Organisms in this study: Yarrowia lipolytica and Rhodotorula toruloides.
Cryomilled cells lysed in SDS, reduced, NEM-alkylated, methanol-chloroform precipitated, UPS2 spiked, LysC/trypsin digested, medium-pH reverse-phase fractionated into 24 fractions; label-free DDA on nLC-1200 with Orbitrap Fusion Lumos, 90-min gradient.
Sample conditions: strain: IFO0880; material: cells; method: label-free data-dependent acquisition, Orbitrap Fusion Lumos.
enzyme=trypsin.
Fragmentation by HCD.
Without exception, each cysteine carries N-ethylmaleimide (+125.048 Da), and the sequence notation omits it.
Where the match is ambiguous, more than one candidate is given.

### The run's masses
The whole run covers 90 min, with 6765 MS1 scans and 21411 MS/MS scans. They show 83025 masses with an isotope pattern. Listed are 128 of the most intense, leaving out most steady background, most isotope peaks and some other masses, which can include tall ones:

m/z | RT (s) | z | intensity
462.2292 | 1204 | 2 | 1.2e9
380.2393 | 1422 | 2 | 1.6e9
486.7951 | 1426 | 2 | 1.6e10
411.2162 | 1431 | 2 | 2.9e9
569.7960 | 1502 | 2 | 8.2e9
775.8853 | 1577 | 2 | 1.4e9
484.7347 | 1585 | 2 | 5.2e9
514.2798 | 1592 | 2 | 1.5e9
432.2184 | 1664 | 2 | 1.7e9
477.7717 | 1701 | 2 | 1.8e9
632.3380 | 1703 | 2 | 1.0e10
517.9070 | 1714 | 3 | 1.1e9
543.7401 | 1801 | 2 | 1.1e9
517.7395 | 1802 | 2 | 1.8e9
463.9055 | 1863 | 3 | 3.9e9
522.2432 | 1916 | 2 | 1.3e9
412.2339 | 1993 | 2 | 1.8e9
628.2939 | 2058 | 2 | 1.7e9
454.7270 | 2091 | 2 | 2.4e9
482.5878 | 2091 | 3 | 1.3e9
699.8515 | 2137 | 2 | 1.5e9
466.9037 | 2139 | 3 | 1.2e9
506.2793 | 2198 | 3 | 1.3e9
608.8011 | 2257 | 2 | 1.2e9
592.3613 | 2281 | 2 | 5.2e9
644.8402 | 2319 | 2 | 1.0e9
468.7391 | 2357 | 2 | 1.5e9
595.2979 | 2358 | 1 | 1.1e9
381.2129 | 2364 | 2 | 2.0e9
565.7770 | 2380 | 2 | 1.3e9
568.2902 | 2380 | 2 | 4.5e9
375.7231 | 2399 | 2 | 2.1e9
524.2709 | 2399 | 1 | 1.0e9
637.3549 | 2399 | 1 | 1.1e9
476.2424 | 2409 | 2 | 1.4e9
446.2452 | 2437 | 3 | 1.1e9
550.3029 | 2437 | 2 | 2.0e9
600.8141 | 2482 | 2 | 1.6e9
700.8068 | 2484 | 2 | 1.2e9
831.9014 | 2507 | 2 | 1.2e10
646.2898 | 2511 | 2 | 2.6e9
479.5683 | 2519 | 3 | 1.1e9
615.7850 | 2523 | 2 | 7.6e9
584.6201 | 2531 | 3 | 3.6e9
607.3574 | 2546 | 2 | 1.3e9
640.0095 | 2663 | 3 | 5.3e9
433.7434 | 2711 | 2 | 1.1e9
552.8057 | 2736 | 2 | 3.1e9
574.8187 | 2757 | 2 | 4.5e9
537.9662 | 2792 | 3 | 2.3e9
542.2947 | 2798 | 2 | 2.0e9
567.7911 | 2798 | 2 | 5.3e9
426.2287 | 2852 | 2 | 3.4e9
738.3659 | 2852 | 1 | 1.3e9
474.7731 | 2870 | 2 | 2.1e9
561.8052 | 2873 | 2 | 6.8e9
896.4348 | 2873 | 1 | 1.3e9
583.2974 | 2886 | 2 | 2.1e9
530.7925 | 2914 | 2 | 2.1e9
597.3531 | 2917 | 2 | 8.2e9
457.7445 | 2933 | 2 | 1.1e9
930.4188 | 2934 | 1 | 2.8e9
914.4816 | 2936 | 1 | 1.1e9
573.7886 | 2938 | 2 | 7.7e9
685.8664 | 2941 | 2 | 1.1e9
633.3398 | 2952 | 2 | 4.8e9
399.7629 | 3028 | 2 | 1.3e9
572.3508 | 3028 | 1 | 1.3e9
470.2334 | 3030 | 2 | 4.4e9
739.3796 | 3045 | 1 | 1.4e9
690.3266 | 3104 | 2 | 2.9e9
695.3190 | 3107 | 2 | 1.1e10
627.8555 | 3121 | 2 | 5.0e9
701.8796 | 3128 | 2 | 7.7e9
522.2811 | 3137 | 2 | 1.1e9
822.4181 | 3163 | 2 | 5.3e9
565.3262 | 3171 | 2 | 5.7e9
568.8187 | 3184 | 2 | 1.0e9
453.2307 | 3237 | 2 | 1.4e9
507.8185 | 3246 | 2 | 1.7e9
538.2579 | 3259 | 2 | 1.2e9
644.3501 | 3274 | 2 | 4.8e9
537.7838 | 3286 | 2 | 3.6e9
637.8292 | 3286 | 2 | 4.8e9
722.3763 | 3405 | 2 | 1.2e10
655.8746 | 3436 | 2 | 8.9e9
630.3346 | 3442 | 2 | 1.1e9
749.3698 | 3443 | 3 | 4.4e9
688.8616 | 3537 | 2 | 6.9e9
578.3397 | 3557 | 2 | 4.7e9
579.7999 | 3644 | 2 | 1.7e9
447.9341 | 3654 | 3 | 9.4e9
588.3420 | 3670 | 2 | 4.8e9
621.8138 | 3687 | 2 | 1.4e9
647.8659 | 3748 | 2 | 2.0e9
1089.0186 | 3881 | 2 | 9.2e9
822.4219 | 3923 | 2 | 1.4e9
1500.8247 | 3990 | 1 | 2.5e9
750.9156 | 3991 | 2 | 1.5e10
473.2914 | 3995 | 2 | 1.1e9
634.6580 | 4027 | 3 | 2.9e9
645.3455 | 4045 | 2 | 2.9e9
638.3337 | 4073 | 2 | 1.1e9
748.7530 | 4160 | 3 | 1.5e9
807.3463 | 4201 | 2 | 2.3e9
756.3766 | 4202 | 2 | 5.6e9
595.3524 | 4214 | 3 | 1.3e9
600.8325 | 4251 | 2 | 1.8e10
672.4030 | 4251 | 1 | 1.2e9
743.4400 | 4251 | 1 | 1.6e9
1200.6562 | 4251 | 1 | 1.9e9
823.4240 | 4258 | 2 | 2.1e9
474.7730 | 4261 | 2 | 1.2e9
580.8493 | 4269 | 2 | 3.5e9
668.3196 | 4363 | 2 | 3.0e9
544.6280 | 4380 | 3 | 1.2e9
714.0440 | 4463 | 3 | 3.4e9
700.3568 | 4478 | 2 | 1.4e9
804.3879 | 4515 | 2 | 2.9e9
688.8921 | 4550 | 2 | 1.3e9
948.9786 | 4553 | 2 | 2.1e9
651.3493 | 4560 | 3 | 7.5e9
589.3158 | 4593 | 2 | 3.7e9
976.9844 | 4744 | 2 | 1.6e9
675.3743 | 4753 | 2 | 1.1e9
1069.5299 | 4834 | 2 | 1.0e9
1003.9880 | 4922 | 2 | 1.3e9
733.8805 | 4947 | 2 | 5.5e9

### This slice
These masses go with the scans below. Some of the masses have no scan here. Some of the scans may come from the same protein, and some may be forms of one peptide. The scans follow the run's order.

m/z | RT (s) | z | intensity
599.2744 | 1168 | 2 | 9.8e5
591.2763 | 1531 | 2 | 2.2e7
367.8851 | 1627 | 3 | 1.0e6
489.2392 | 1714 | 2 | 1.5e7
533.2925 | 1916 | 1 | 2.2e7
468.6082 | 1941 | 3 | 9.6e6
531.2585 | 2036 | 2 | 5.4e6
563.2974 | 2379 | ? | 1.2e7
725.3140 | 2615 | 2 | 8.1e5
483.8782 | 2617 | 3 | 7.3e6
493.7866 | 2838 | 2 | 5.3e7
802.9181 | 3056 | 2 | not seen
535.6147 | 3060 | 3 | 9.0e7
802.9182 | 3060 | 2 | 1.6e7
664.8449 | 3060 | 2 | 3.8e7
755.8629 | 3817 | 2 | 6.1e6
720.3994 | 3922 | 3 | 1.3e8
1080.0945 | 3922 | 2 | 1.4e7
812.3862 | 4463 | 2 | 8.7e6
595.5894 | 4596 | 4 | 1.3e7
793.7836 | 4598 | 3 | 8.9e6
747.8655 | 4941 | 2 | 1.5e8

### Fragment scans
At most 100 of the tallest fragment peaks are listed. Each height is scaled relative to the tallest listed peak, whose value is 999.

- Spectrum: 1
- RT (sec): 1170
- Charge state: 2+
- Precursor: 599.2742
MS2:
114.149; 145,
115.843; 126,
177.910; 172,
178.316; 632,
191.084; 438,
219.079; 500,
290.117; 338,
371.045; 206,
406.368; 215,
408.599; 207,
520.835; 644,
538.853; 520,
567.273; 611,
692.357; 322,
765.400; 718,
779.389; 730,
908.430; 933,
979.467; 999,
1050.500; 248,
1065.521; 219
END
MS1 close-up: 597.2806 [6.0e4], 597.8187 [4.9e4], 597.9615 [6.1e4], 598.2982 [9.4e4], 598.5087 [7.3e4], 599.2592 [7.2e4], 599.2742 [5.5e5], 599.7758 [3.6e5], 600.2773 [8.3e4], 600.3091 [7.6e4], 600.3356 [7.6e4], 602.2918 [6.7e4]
ID: M(+15.99)AAESDTTSIR (high, 99%)
What each peak is: 692.36 (y6), 779.39 (y7), 908.43 (y8), 979.47 (y9), 1050.50 (y10), 219.08 (b2), 290.12 (b3), 191.08 (a2), 567.27 (precursor-CH4SO²⁺)

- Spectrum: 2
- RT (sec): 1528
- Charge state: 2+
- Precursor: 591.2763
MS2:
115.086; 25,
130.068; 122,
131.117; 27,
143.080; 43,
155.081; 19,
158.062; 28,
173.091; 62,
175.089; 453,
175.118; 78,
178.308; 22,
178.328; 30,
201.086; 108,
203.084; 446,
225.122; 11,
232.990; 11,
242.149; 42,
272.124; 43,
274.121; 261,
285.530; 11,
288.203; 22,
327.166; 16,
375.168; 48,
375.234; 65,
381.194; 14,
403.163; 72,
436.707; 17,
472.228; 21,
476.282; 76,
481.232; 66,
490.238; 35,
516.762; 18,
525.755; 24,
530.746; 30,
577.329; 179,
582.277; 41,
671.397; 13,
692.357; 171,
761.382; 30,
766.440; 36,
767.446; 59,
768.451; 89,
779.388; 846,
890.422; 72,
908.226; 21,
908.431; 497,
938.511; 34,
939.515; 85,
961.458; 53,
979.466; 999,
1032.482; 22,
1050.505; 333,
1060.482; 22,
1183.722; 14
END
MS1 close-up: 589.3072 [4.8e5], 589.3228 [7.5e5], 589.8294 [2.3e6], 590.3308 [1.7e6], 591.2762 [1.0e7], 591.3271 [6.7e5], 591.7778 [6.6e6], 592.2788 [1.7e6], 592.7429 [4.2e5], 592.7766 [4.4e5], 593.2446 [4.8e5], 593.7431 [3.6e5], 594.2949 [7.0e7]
Compared with scan 1, the neutral mass is about 16.00 Da lighter. Recurring here: that scan's y6, y7, y8, y9 and y10. Moved by the same mass: that scan's b2 to 203.08, b3 to 274.12.
ID: MAAESDTTSIR (high, 99%)
What each peak is: 175.12 (y1), 288.20 (y2), 375.23 (y3), 476.28 (y4), 577.33 (y5), 692.36 (y6), 779.39 (y7), 908.43 (y8), 979.47 (y9), 490.24 (y9²⁺), 1050.51 (y10), 525.76 (y10²⁺), 203.08 (b2), 274.12 (b3), 403.16 (b4), 761.38 (y7-H2O), 381.19 (y7-H2O²⁺), 890.42 (y8-H2O), 961.46 (y9-H2O), 481.23 (y9-H2O²⁺), 175.09 (a2), 375.17 (a4), 115.09 (int. AA-CO), 143.08 (int. AA), 173.09 (int. AE-CO), 201.09 (int. AE), 272.12 (int. AAE)

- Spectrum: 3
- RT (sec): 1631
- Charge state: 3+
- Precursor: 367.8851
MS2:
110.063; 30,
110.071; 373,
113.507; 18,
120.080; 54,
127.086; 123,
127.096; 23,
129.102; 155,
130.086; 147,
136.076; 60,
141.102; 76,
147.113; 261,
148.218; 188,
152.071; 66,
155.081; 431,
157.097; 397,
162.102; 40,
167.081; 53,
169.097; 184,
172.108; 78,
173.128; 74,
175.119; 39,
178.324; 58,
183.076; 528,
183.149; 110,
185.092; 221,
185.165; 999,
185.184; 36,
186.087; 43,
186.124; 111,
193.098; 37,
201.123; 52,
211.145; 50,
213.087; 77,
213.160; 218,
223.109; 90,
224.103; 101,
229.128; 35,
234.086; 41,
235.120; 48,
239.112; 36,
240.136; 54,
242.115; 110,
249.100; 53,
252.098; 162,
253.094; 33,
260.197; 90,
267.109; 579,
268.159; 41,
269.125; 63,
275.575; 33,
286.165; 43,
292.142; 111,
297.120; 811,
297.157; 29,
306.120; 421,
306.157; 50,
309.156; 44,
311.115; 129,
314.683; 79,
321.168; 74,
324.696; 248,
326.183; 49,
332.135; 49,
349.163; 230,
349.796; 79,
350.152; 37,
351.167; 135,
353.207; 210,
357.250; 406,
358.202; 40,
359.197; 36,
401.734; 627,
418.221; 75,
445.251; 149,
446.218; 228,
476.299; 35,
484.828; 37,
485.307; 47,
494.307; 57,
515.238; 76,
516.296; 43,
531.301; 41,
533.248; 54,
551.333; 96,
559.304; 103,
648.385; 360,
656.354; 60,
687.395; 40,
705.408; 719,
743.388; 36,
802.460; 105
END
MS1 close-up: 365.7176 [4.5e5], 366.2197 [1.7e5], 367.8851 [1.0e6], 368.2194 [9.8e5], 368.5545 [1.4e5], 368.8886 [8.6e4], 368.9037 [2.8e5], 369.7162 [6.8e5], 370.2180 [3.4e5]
ID: unidentified

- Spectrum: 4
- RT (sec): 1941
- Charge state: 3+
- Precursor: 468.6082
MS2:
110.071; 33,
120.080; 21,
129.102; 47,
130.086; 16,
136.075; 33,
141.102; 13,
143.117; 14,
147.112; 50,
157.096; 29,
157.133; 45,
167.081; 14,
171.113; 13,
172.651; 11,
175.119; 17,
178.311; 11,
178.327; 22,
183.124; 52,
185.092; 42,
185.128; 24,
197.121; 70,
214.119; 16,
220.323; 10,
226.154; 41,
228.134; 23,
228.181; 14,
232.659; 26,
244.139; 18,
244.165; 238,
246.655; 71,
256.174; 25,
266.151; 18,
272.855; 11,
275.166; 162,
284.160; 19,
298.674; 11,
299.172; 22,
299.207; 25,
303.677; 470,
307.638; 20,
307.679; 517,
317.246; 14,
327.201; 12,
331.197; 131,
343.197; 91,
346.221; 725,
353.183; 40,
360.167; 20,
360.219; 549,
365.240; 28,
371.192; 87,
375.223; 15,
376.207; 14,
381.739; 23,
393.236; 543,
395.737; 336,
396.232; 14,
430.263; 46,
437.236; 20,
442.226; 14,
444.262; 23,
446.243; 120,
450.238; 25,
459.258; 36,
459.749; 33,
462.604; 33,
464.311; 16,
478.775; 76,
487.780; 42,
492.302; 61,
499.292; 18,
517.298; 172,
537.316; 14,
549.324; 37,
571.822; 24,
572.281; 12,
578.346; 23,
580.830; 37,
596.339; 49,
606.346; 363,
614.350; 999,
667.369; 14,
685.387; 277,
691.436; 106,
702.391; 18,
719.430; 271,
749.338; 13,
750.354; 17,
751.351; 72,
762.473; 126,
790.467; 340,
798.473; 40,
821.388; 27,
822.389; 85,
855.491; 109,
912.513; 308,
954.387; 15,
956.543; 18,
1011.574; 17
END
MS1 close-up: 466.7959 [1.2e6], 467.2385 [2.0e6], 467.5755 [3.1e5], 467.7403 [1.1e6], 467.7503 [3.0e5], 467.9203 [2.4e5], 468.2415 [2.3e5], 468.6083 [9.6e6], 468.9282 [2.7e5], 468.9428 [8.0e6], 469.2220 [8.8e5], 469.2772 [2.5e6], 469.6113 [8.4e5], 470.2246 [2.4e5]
ID: RVHVGGLAPSVSPK (high, 99%)
What each peak is: 147.11 (y1), 244.17 (y2), 331.20 (y3), 430.26 (y4), 517.30 (y5), 614.35 (y6), 307.68 (y6²⁺), 685.39 (y7), 343.20 (y7²⁺), 798.47 (y8), 855.49 (y9), 912.51 (y10), 1011.57 (y11), 256.17 (b2), 393.24 (b3), 197.12 (b3²⁺), 492.30 (b4), 246.66 (b4²⁺), 549.32 (b5), 275.17 (b5²⁺), 606.35 (b6), 303.68 (b6²⁺), 719.43 (b7), 360.22 (b7²⁺), 790.47 (b8), 395.74 (b8²⁺), 444.26 (b9²⁺), 487.78 (b10²⁺), 537.32 (b11²⁺), 580.83 (b12²⁺), 129.10 (y1-H2O), 130.09 (y1-NH3), 226.15 (y2-H2O), 157.10 (y3-H2O²⁺), 499.29 (y5-H2O), 596.34 (y6-H2O), 298.67 (y6-H2O²⁺), 120.08 (b2-NH3²⁺), 375.22 (b3-H2O), 376.21 (b3-NH3), 956.54 (b10-H2O), 478.78 (b10-H2O²⁺), 571.82 (b12-H2O²⁺), 228.18 (a2), 365.24 (a3), 464.31 (a4), 691.44 (a7), 762.47 (a8), 462.60 (precursor-H2O³⁺), 143.12 (int. GL-CO), 157.13 (int. LA-CO), 167.08 (int. PS-H2O), 171.11 (int. GL), 185.09 (int. PS), 185.13 (int. LA), 214.12 (int. VGG), 228.13 (int. GGL), 266.15 (int. PSV-H2O), 284.16 (int. PSV), 299.17 (int. GGLA), 327.20 (int. VGGL), 371.19 (int. PSVS), 110.07 (imm. H)

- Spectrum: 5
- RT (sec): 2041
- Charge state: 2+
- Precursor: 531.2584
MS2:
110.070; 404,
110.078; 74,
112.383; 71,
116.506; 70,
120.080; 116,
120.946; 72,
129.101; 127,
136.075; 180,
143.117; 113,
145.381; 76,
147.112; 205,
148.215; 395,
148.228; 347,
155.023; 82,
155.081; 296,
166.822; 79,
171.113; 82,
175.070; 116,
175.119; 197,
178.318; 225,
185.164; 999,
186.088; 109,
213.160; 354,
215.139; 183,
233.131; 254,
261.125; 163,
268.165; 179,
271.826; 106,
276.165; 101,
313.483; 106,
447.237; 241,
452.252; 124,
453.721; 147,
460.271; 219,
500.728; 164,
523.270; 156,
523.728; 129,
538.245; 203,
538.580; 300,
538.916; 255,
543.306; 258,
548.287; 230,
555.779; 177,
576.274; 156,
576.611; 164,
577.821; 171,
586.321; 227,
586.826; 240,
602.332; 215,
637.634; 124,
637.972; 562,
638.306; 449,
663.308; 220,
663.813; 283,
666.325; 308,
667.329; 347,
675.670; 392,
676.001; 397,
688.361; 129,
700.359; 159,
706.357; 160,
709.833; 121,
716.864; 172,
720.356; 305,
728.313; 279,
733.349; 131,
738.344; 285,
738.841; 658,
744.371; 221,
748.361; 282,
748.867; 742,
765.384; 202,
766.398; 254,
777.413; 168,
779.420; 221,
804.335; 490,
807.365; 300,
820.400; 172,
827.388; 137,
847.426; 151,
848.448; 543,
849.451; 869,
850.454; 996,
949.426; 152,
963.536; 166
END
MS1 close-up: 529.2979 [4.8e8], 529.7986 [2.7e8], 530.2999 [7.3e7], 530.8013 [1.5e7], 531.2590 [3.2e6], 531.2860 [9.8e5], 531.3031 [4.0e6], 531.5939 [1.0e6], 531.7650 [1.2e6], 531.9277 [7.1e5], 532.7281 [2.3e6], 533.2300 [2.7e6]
ID: no reliable match

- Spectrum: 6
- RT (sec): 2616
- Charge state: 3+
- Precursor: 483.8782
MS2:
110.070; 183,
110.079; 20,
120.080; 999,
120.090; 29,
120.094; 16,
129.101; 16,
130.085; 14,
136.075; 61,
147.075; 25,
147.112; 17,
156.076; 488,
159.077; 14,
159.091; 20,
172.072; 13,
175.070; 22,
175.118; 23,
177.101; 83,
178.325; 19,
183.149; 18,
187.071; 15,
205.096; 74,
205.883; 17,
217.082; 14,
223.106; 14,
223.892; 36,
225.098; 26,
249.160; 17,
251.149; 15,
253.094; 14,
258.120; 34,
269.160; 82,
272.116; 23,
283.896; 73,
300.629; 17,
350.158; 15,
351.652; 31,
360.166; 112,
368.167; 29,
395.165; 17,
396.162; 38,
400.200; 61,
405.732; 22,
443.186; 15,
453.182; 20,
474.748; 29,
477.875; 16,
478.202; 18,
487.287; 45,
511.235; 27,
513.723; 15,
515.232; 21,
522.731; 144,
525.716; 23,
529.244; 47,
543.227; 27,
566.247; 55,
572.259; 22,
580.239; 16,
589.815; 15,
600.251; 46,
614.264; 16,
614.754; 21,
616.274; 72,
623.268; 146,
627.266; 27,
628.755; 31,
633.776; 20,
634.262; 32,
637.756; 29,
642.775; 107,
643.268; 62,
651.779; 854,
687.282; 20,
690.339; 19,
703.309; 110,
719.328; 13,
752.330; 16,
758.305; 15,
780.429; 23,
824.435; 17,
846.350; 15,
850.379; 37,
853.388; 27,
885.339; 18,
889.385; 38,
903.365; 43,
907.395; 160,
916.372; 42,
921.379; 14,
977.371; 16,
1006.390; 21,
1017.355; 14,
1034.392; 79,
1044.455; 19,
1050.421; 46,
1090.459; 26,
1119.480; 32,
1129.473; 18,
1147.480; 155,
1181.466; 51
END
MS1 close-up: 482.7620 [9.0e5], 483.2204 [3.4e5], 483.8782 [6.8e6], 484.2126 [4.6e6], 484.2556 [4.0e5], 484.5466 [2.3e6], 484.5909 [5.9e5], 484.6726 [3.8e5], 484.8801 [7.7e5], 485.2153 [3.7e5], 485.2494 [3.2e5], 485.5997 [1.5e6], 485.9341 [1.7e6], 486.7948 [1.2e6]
ID: FGNSHGFSSEMLH (high, 99%)
What each peak is: 156.08 (y1), 269.16 (y2), 400.20 (y3), 529.24 (y4), 616.27 (y5), 703.31 (y6), 850.38 (y7), 907.40 (y8), 1044.46 (y9), 522.73 (y9²⁺), 566.25 (y10²⁺), 623.27 (y11²⁺), 651.78 (y12²⁺), 205.10 (b2), 543.23 (b5), 272.12 (b5²⁺), 600.25 (b6), 300.63 (b6²⁺), 921.38 (b9), 1050.42 (b10), 525.72 (b10²⁺), 1181.47 (b11), 251.15 (y2-H2O), 511.24 (y4-H2O), 889.39 (y8-H2O), 513.72 (y9-H2O²⁺), 614.26 (y11-H2O²⁺), 614.75 (y11-NH3²⁺), 642.78 (y12-H2O²⁺), 643.27 (y12-NH3²⁺), 903.37 (b9-H2O), 177.10 (a2), 515.23 (a5), 572.26 (a6), 477.88 (precursor-H2O³⁺), 478.20 (precursor-NH3³⁺), 147.08 (int. SS-CO), 172.07 (int. GN), 175.07 (int. SS), 217.08 (int. SE), 225.10 (int. SH), 396.16 (int. GNSH), 110.07 (imm. H), 120.08 (imm. F)

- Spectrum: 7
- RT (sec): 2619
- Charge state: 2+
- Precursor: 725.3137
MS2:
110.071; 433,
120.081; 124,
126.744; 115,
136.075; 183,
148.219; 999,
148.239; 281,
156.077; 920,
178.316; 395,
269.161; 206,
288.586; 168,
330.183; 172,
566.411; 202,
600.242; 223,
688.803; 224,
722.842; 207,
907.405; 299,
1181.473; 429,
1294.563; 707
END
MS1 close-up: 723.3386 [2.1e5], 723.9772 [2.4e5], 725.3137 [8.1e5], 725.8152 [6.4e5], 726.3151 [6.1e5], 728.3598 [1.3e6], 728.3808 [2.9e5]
Same neutral mass as scan 6, at another charge and at about the same time. Shared peaks include that scan's b6, b11, y1, y2 and y8.
ID: FGNSHGFSSEMLH (fairly high, 85%)
What each peak is: 156.08 (y1), 269.16 (y2), 907.41 (y8), 600.24 (b6), 1181.47 (b11), 1294.56 (b12), 110.07 (imm. H), 120.08 (imm. F)

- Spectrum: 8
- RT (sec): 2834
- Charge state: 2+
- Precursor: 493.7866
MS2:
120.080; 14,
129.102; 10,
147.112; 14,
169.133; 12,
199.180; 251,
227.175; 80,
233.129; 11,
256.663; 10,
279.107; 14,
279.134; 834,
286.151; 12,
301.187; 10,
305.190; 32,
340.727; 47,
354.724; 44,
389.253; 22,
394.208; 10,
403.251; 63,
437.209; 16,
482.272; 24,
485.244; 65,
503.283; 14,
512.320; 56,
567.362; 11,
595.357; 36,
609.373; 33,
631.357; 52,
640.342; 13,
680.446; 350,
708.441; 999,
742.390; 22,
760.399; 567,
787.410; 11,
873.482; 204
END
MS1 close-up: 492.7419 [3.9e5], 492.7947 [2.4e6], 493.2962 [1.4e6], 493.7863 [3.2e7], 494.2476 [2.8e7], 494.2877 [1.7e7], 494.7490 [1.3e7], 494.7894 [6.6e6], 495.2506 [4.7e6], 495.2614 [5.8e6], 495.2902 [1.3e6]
ID: LLERPVPY (high, 99%)
What each peak is: 279.13 (y2), 631.36 (y5), 760.40 (y6), 873.48 (y7), 227.18 (b2), 512.32 (b4), 256.66 (b4²⁺), 609.37 (b5), 305.19 (b5²⁺), 708.44 (b6), 354.72 (b6²⁺), 403.25 (b7²⁺), 742.39 (y6-H2O), 199.18 (a2), 680.45 (a6), 286.15 (int. ER), 482.27 (int. ERPV)

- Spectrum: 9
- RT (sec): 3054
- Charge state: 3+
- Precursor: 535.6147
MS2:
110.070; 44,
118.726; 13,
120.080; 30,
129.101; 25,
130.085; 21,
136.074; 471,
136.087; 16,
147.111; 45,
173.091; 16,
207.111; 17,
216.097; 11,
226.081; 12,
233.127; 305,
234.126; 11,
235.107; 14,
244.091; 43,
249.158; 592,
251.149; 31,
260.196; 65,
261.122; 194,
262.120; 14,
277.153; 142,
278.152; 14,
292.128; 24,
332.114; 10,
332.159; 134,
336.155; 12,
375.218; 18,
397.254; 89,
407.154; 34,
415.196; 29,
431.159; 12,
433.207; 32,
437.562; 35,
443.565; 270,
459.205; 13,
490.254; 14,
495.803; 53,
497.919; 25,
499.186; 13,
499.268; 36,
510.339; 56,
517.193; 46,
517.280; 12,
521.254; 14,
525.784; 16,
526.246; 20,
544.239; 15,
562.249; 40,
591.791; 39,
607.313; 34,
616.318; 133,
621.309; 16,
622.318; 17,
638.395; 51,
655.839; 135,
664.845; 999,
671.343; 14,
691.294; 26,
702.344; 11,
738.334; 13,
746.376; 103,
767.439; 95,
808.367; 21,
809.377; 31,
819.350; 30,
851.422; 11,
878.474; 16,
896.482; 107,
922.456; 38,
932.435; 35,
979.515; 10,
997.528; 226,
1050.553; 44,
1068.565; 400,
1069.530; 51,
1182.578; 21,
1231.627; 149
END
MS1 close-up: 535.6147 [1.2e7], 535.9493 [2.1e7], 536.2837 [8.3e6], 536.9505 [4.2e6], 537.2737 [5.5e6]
ID: IYPYATEEQLHLK (high, 99%)
What each peak is: 147.11 (y1), 260.20 (y2), 397.25 (y3), 510.34 (y4), 638.40 (y5), 767.44 (y6), 896.48 (y7), 997.53 (y8), 499.27 (y8²⁺), 1068.57 (y9), 1231.63 (y10), 616.32 (y10²⁺), 664.85 (y11²⁺), 443.57 (y11³⁺), 746.38 (y12²⁺), 497.92 (y12³⁺), 277.15 (b2), 129.10 (y1-H2O), 130.09 (y1-NH3), 375.22 (y6-H2O²⁺), 878.47 (y7-H2O), 979.52 (y8-H2O), 1050.55 (y9-H2O), 525.78 (y9-H2O²⁺), 607.31 (y10-H2O²⁺), 655.84 (y11-H2O²⁺), 249.16 (a2), 173.09 (int. AT), 207.11 (int. YA-CO), 233.13 (int. YP-CO), 235.11 (int. YA), 251.15 (int. LH), 261.12 (int. YP), 332.16 (int. PYA), 336.16 (int. YAT), 433.21 (int. PYAT), 562.25 (int. PYATE), 691.29 (int. PYATEE), 110.07 (imm. H), 136.07 (imm. Y)

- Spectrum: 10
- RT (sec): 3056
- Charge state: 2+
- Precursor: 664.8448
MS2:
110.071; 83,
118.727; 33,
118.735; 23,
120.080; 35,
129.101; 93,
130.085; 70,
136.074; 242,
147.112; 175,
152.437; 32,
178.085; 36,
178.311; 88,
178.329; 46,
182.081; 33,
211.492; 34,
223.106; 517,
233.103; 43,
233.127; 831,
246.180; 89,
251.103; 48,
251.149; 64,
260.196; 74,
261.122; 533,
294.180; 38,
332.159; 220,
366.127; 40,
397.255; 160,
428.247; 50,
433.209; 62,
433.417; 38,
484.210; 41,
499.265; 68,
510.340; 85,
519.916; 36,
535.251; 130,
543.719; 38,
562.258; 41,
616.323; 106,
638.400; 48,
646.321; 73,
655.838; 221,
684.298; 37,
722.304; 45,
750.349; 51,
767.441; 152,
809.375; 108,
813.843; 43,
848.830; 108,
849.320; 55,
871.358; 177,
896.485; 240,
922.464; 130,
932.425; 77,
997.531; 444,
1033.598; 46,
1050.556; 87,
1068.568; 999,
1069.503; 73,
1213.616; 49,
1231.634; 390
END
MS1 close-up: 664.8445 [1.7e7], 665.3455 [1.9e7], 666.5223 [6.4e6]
Relative to scan 9, this peptide measures about 276.15 Da lighter. The two peak together, so the shorter may have broken off the longer in the ion source. Shared peaks include scan 9's y5, y6, y7, y8, y8²⁺, y9, y10 and y10²⁺.
ID: PYATEEQLHLK (high, 99%)
What each peak is: 147.11 (y1), 260.20 (y2), 397.26 (y3), 510.34 (y4), 638.40 (y5), 767.44 (y6), 896.49 (y7), 997.53 (y8), 499.27 (y8²⁺), 1068.57 (y9), 1231.63 (y10), 616.32 (y10²⁺), 261.12 (b2), 332.16 (b3), 433.21 (b4), 562.26 (b5), 932.43 (b8), 1069.50 (b9), 535.25 (b9²⁺), 129.10 (y1-H2O), 130.09 (y1-NH3), 1050.56 (y9-H2O), 1213.62 (y10-H2O), 233.13 (a2), 655.84 (precursor-H2O²⁺), 251.15 (int. LH), 110.07 (imm. H), 136.07 (imm. Y)

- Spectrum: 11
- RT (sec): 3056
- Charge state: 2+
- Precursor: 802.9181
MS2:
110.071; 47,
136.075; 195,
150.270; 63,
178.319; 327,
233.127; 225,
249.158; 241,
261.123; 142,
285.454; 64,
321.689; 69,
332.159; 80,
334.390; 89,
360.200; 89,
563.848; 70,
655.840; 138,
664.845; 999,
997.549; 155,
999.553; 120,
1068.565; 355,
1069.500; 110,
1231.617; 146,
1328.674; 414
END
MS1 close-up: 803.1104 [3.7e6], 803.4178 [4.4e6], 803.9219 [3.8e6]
The same neutral mass as scan 9, at another charge and at about the same time. Recurring here: scan 9's y8, y9, y10 and y11²⁺.
ID: IYPYATEEQLHLK (fairly high, 90%)
What each peak is: 997.55 (y8), 1068.57 (y9), 1231.62 (y10), 1328.67 (y11), 664.85 (y11²⁺), 655.84 (y11-H2O²⁺), 249.16 (a2), 233.13 (int. YP-CO), 261.12 (int. YP), 332.16 (int. PYA), 110.07 (imm. H), 136.08 (imm. Y)

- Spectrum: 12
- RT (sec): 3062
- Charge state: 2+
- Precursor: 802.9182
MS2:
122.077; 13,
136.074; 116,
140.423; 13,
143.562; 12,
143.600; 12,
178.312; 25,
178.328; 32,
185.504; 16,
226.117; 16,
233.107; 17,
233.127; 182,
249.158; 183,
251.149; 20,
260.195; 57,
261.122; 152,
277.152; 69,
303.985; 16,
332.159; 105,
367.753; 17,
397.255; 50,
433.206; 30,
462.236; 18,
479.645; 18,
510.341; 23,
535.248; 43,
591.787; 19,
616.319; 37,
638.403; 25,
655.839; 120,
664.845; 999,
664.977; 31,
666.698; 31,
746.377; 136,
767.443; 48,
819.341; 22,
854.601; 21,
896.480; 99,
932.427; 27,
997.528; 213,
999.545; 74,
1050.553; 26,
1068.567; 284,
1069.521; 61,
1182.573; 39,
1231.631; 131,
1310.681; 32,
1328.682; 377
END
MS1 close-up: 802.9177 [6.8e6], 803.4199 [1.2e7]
The same precursor as scan 11 and at about the same time. Recurring here: that scan's y8, y9, y10, y11 and y11²⁺.
ID: IYPYATEEQLHLK (high, 99%)
What each peak is: 260.20 (y2), 397.26 (y3), 510.34 (y4), 638.40 (y5), 767.44 (y6), 896.48 (y7), 997.53 (y8), 1068.57 (y9), 1231.63 (y10), 616.32 (y10²⁺), 1328.68 (y11), 664.85 (y11²⁺), 746.38 (y12²⁺), 277.15 (b2), 1050.55 (y9-H2O), 1310.68 (y11-H2O), 655.84 (y11-H2O²⁺), 249.16 (a2), 233.13 (int. YP-CO), 251.15 (int. LH), 261.12 (int. YP), 332.16 (int. PYA), 433.21 (int. PYAT), 136.07 (imm. Y)

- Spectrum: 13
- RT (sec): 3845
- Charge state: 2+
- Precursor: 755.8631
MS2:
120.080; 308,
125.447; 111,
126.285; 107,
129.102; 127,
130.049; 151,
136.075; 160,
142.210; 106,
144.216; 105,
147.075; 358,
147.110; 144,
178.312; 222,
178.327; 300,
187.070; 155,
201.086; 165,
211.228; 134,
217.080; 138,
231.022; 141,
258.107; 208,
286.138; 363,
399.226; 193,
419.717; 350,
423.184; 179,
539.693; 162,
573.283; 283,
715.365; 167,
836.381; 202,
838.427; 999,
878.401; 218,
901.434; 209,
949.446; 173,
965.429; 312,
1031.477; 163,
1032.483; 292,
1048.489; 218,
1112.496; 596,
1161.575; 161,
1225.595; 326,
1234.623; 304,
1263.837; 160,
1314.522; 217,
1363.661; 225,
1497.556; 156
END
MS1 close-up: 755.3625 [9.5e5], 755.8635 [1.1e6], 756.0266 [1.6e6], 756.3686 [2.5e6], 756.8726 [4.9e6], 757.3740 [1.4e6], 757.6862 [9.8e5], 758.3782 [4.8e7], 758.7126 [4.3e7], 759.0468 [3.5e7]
ID: DAVLFEDAM(+15.99)ASVAR (fairly high, 90%)
What each peak is: 836.38 (y8), 965.43 (y9), 1112.50 (y10), 1225.60 (y11), 187.07 (b2), 286.14 (b3), 399.23 (b4), 901.43 (y9-CH4SO), 1161.58 (y11-CH4SO), 120.08 (imm. F)

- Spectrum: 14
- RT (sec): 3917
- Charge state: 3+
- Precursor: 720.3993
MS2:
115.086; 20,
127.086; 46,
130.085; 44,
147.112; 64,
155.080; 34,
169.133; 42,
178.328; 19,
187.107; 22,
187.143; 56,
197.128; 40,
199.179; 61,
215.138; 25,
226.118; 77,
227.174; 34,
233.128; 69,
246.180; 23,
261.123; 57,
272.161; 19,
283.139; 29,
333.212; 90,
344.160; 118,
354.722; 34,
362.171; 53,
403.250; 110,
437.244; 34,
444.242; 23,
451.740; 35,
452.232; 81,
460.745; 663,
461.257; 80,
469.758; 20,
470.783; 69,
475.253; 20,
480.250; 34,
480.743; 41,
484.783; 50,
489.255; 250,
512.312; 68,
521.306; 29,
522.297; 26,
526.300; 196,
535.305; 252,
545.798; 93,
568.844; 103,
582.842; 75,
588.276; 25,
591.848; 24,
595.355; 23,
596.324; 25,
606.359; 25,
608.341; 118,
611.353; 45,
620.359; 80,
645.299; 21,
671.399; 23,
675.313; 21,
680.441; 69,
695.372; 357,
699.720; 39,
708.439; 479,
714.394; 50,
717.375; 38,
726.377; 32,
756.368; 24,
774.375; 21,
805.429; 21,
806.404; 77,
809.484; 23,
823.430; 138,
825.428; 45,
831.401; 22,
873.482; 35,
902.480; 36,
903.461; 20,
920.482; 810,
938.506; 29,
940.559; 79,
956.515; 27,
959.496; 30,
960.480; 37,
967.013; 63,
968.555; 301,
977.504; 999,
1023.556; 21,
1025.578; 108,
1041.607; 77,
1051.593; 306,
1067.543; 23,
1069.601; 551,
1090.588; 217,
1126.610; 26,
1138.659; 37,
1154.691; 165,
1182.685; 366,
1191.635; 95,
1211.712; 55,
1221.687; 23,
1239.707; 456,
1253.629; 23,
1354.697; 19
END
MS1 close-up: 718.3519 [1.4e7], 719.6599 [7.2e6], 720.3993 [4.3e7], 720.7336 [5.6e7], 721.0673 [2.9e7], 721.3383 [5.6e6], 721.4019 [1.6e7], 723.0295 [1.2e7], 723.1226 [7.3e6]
Compared with scan 8, this peptide measures about 1172.62 Da heavier. Shared peaks include that scan's b2, b6, b6²⁺ and b7²⁺.
ID: LLERPVPYTLGPQSFQSVK (high, 99%)
What each peak is: 147.11 (y1), 246.18 (y2), 333.21 (y3), 608.34 (y5), 695.37 (y6), 823.43 (y7), 920.48 (y8), 460.75 (y8²⁺), 977.50 (y9), 489.26 (y9²⁺), 1090.59 (y10), 545.80 (y10²⁺), 1191.64 (y11), 596.32 (y11²⁺), 1354.70 (y12), 726.38 (y13²⁺), 967.01 (y17²⁺), 1023.56 (y18²⁺), 227.17 (b2), 708.44 (b6), 354.72 (b6²⁺), 403.25 (b7²⁺), 968.56 (b8), 484.78 (b8²⁺), 1069.60 (b9), 535.31 (b9²⁺), 1182.69 (b10), 591.85 (b10²⁺), 1239.71 (b11), 620.36 (b11²⁺), 130.09 (y1-NH3), 444.24 (y4-NH3), 806.40 (y7-NH3), 903.46 (y8-NH3), 451.74 (y8-H2O²⁺), 452.23 (y8-NH3²⁺), 959.50 (y9-H2O), 960.48 (y9-NH3), 480.25 (y9-H2O²⁺), 480.74 (y9-NH3²⁺), 717.38 (y13-H2O²⁺), 1051.59 (b9-H2O), 526.30 (b9-H2O²⁺), 582.84 (b10-H2O²⁺), 1221.69 (b11-H2O), 611.35 (b11-H2O²⁺), 199.18 (a2), 680.44 (a6), 940.56 (a8), 1041.61 (a9), 1154.69 (a10), 1211.71 (a11), 714.39 (precursor-H2O³⁺), 127.09 (int. GP-CO), 155.08 (int. GP), 169.13 (int. PV-CO), 187.11 (int. SV), 187.14 (int. TL-CO), 197.13 (int. PV), 215.14 (int. TL), 226.12 (int. PQ), 233.13 (int. PY-CO), 261.12 (int. PY), 272.16 (int. TLG), 283.14 (int. GPQ), 344.16 (int. PYT-H2O), 362.17 (int. PYT), 475.25 (int. PYTL), 588.28 (int. PQSFQ), 675.31 (int. PQSFQS)

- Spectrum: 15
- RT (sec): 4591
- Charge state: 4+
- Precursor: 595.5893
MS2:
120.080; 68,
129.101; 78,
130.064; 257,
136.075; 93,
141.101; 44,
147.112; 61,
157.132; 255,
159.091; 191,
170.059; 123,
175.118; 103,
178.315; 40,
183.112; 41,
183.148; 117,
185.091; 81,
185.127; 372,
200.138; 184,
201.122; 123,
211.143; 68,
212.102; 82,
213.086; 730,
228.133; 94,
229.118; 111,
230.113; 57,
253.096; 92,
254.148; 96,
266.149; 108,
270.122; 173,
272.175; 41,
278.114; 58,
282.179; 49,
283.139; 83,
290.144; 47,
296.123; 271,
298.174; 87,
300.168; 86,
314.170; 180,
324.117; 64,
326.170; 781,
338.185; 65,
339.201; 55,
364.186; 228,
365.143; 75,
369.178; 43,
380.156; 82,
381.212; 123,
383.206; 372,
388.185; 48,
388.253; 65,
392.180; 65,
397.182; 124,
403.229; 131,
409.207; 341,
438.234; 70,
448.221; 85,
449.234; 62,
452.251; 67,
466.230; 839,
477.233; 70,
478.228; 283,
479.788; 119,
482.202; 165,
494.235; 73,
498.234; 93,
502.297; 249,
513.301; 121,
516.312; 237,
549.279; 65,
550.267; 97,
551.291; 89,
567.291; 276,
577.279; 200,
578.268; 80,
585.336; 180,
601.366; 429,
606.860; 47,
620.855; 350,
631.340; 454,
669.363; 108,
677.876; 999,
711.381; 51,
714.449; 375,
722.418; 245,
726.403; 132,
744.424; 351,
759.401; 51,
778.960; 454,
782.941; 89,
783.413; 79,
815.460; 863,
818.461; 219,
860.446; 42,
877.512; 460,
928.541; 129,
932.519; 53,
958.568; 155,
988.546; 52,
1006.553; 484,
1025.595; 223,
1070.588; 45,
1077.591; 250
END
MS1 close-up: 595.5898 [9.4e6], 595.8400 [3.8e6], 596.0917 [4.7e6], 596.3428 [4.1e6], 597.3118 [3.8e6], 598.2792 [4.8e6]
ID: KKPLQSLYPNANPLAIDLLDR (high, 99%)
What each peak is: 175.12 (y1), 290.14 (y2), 403.23 (y3), 516.31 (y4), 631.34 (y5), 744.42 (y6), 815.46 (y7), 928.54 (y8), 1025.60 (y9), 513.30 (y9²⁺), 711.38 (y13²⁺), 129.10 (b2²⁺), 958.57 (b8), 479.79 (b8²⁺), 585.34 (b10²⁺), 620.86 (b11²⁺), 677.88 (b12²⁺), 452.25 (b12³⁺), 726.40 (b13²⁺), 782.94 (b14²⁺), 818.46 (b15²⁺), 932.52 (b17²⁺), 669.36 (b12-NH3²⁺), 282.18 (int. PLA), 283.14 (int. PNA), 339.20 (int. PLQ), 364.19 (int. SLY), 397.18 (int. PNAN), 494.24 (int. PNANP), 136.08 (imm. Y)

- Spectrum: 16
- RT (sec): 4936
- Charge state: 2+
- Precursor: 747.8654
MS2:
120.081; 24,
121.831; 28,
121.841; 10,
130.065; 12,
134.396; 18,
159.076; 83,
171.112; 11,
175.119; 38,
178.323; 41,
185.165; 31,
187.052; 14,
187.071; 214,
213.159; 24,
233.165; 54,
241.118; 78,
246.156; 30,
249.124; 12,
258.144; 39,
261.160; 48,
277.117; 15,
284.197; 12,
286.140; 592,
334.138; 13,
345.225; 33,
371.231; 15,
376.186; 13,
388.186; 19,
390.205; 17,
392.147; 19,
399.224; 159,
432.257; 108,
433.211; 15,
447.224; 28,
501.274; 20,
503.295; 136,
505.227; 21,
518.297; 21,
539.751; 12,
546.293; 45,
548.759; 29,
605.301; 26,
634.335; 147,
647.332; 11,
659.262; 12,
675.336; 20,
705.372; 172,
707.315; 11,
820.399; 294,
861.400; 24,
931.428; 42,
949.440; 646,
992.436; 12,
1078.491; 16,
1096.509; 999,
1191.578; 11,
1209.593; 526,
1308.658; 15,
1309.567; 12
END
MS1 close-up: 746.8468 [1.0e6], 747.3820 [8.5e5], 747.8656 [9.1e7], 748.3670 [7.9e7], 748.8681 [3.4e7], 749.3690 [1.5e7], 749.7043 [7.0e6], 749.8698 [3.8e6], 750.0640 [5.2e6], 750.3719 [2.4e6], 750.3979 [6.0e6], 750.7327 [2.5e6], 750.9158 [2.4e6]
Relative to scan 13, the neutral mass is about 16.00 Da lighter. The peaks in common include that scan's b2, b3 and b4. Shifted by that mass: that scan's y8 to 820.40, y9 to 949.44, y10 to 1096.51, y11 to 1209.59.
ID: DAVLFEDAMASVAR (high, 99%)
What each peak is: 175.12 (y1), 246.16 (y2), 345.23 (y3), 432.26 (y4), 503.30 (y5), 634.34 (y6), 705.37 (y7), 820.40 (y8), 949.44 (y9), 1096.51 (y10), 548.76 (y10²⁺), 1209.59 (y11), 605.30 (y11²⁺), 1308.66 (y12), 187.07 (b2), 286.14 (b3), 399.22 (b4), 546.29 (b5), 675.34 (b6), 861.40 (b8), 992.44 (b9), 931.43 (y9-H2O), 1078.49 (y10-H2O), 539.75 (y10-H2O²⁺), 1191.58 (y11-H2O), 159.08 (a2), 258.14 (a3), 371.23 (a4), 518.30 (a5), 171.11 (int. AV), 185.17 (int. VL-CO), 213.16 (int. VL), 233.17 (int. LF-CO), 249.12 (int. FE-CO), 261.16 (int. LF), 277.12 (int. FE), 284.20 (int. AVL), 390.21 (int. LFE), 392.15 (int. FED), 505.23 (int. LFED), 120.08 (imm. F)

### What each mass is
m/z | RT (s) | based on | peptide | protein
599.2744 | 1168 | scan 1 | M(+15.99)AAESDTTSIR | Coatomer subunit beta (A0A0K3CQN5)
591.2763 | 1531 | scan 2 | MAAESDTTSIR | Coatomer subunit beta (A0A0K3CQN5)
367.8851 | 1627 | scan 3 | no label | -
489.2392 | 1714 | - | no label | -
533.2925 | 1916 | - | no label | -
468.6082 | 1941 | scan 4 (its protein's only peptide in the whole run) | RVHVGGLAPSVSPK | RRM domain-containing protein (A0A0K3CEX8) (rests on one peptide)
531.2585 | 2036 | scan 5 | no label | -
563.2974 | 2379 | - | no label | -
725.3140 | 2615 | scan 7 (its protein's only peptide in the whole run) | FGNSHGFSSEMLH | Proteophosphoglycan 5 (A0A0K3CMB9) (rests on one peptide)
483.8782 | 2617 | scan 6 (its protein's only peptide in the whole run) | FGNSHGFSSEMLH | Proteophosphoglycan 5 (A0A0K3CMB9) (rests on one peptide)
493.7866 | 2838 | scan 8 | LLERPVPY | Coatomer subunit beta (A0A0K3CQN5)
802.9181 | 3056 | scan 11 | IYPYATEEQLHLK | General substrate transporter (A0A0K3CAN8)
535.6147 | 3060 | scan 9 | IYPYATEEQLHLK | General substrate transporter (A0A0K3CAN8)
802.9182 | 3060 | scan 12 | IYPYATEEQLHLK | General substrate transporter (A0A0K3CAN8)
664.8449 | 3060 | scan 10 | PYATEEQLHLK | General substrate transporter (A0A0K3CAN8)
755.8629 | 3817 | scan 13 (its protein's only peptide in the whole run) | DAVLFEDAM(+15.99)ASVAR | Large ribosomal subunit protein mL44 (A0A0K3CD55) (rests on one peptide)
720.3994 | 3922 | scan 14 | LLERPVPYTLGPQSFQSVK | Coatomer subunit beta (A0A0K3CQN5)
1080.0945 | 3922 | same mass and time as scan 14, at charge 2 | LLERPVPYTLGPQSFQSVK | Coatomer subunit beta (A0A0K3CQN5)
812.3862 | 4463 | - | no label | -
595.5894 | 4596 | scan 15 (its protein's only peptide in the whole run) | KKPLQSLYPNANPLAIDLLDR | Mitogen-activated protein kinase (A0A0K3C9B7) (rests on one peptide)
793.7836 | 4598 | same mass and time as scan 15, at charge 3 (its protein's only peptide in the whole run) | KKPLQSLYPNANPLAIDLLDR | Mitogen-activated protein kinase (A0A0K3C9B7) (rests on one peptide)
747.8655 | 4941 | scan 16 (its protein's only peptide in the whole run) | DAVLFEDAMASVAR | Large ribosomal subunit protein mL44 (A0A0K3CD55) (rests on one peptide)

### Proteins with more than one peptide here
- Scans 1, 2, 8 and 14: 3 peptides of Coatomer subunit beta (FGENESH: predicted gene_17.7, A0A0K3CQN5). These scans cover residues 185-195 and 798-816 of its 977 residues.
- Scans 9, 10, 11 and 12: 2 peptides of General substrate transporter (FGENESH: predicted gene_3.255, A0A0K3CAN8). These scans cover residues 272-284 of its 559 residues.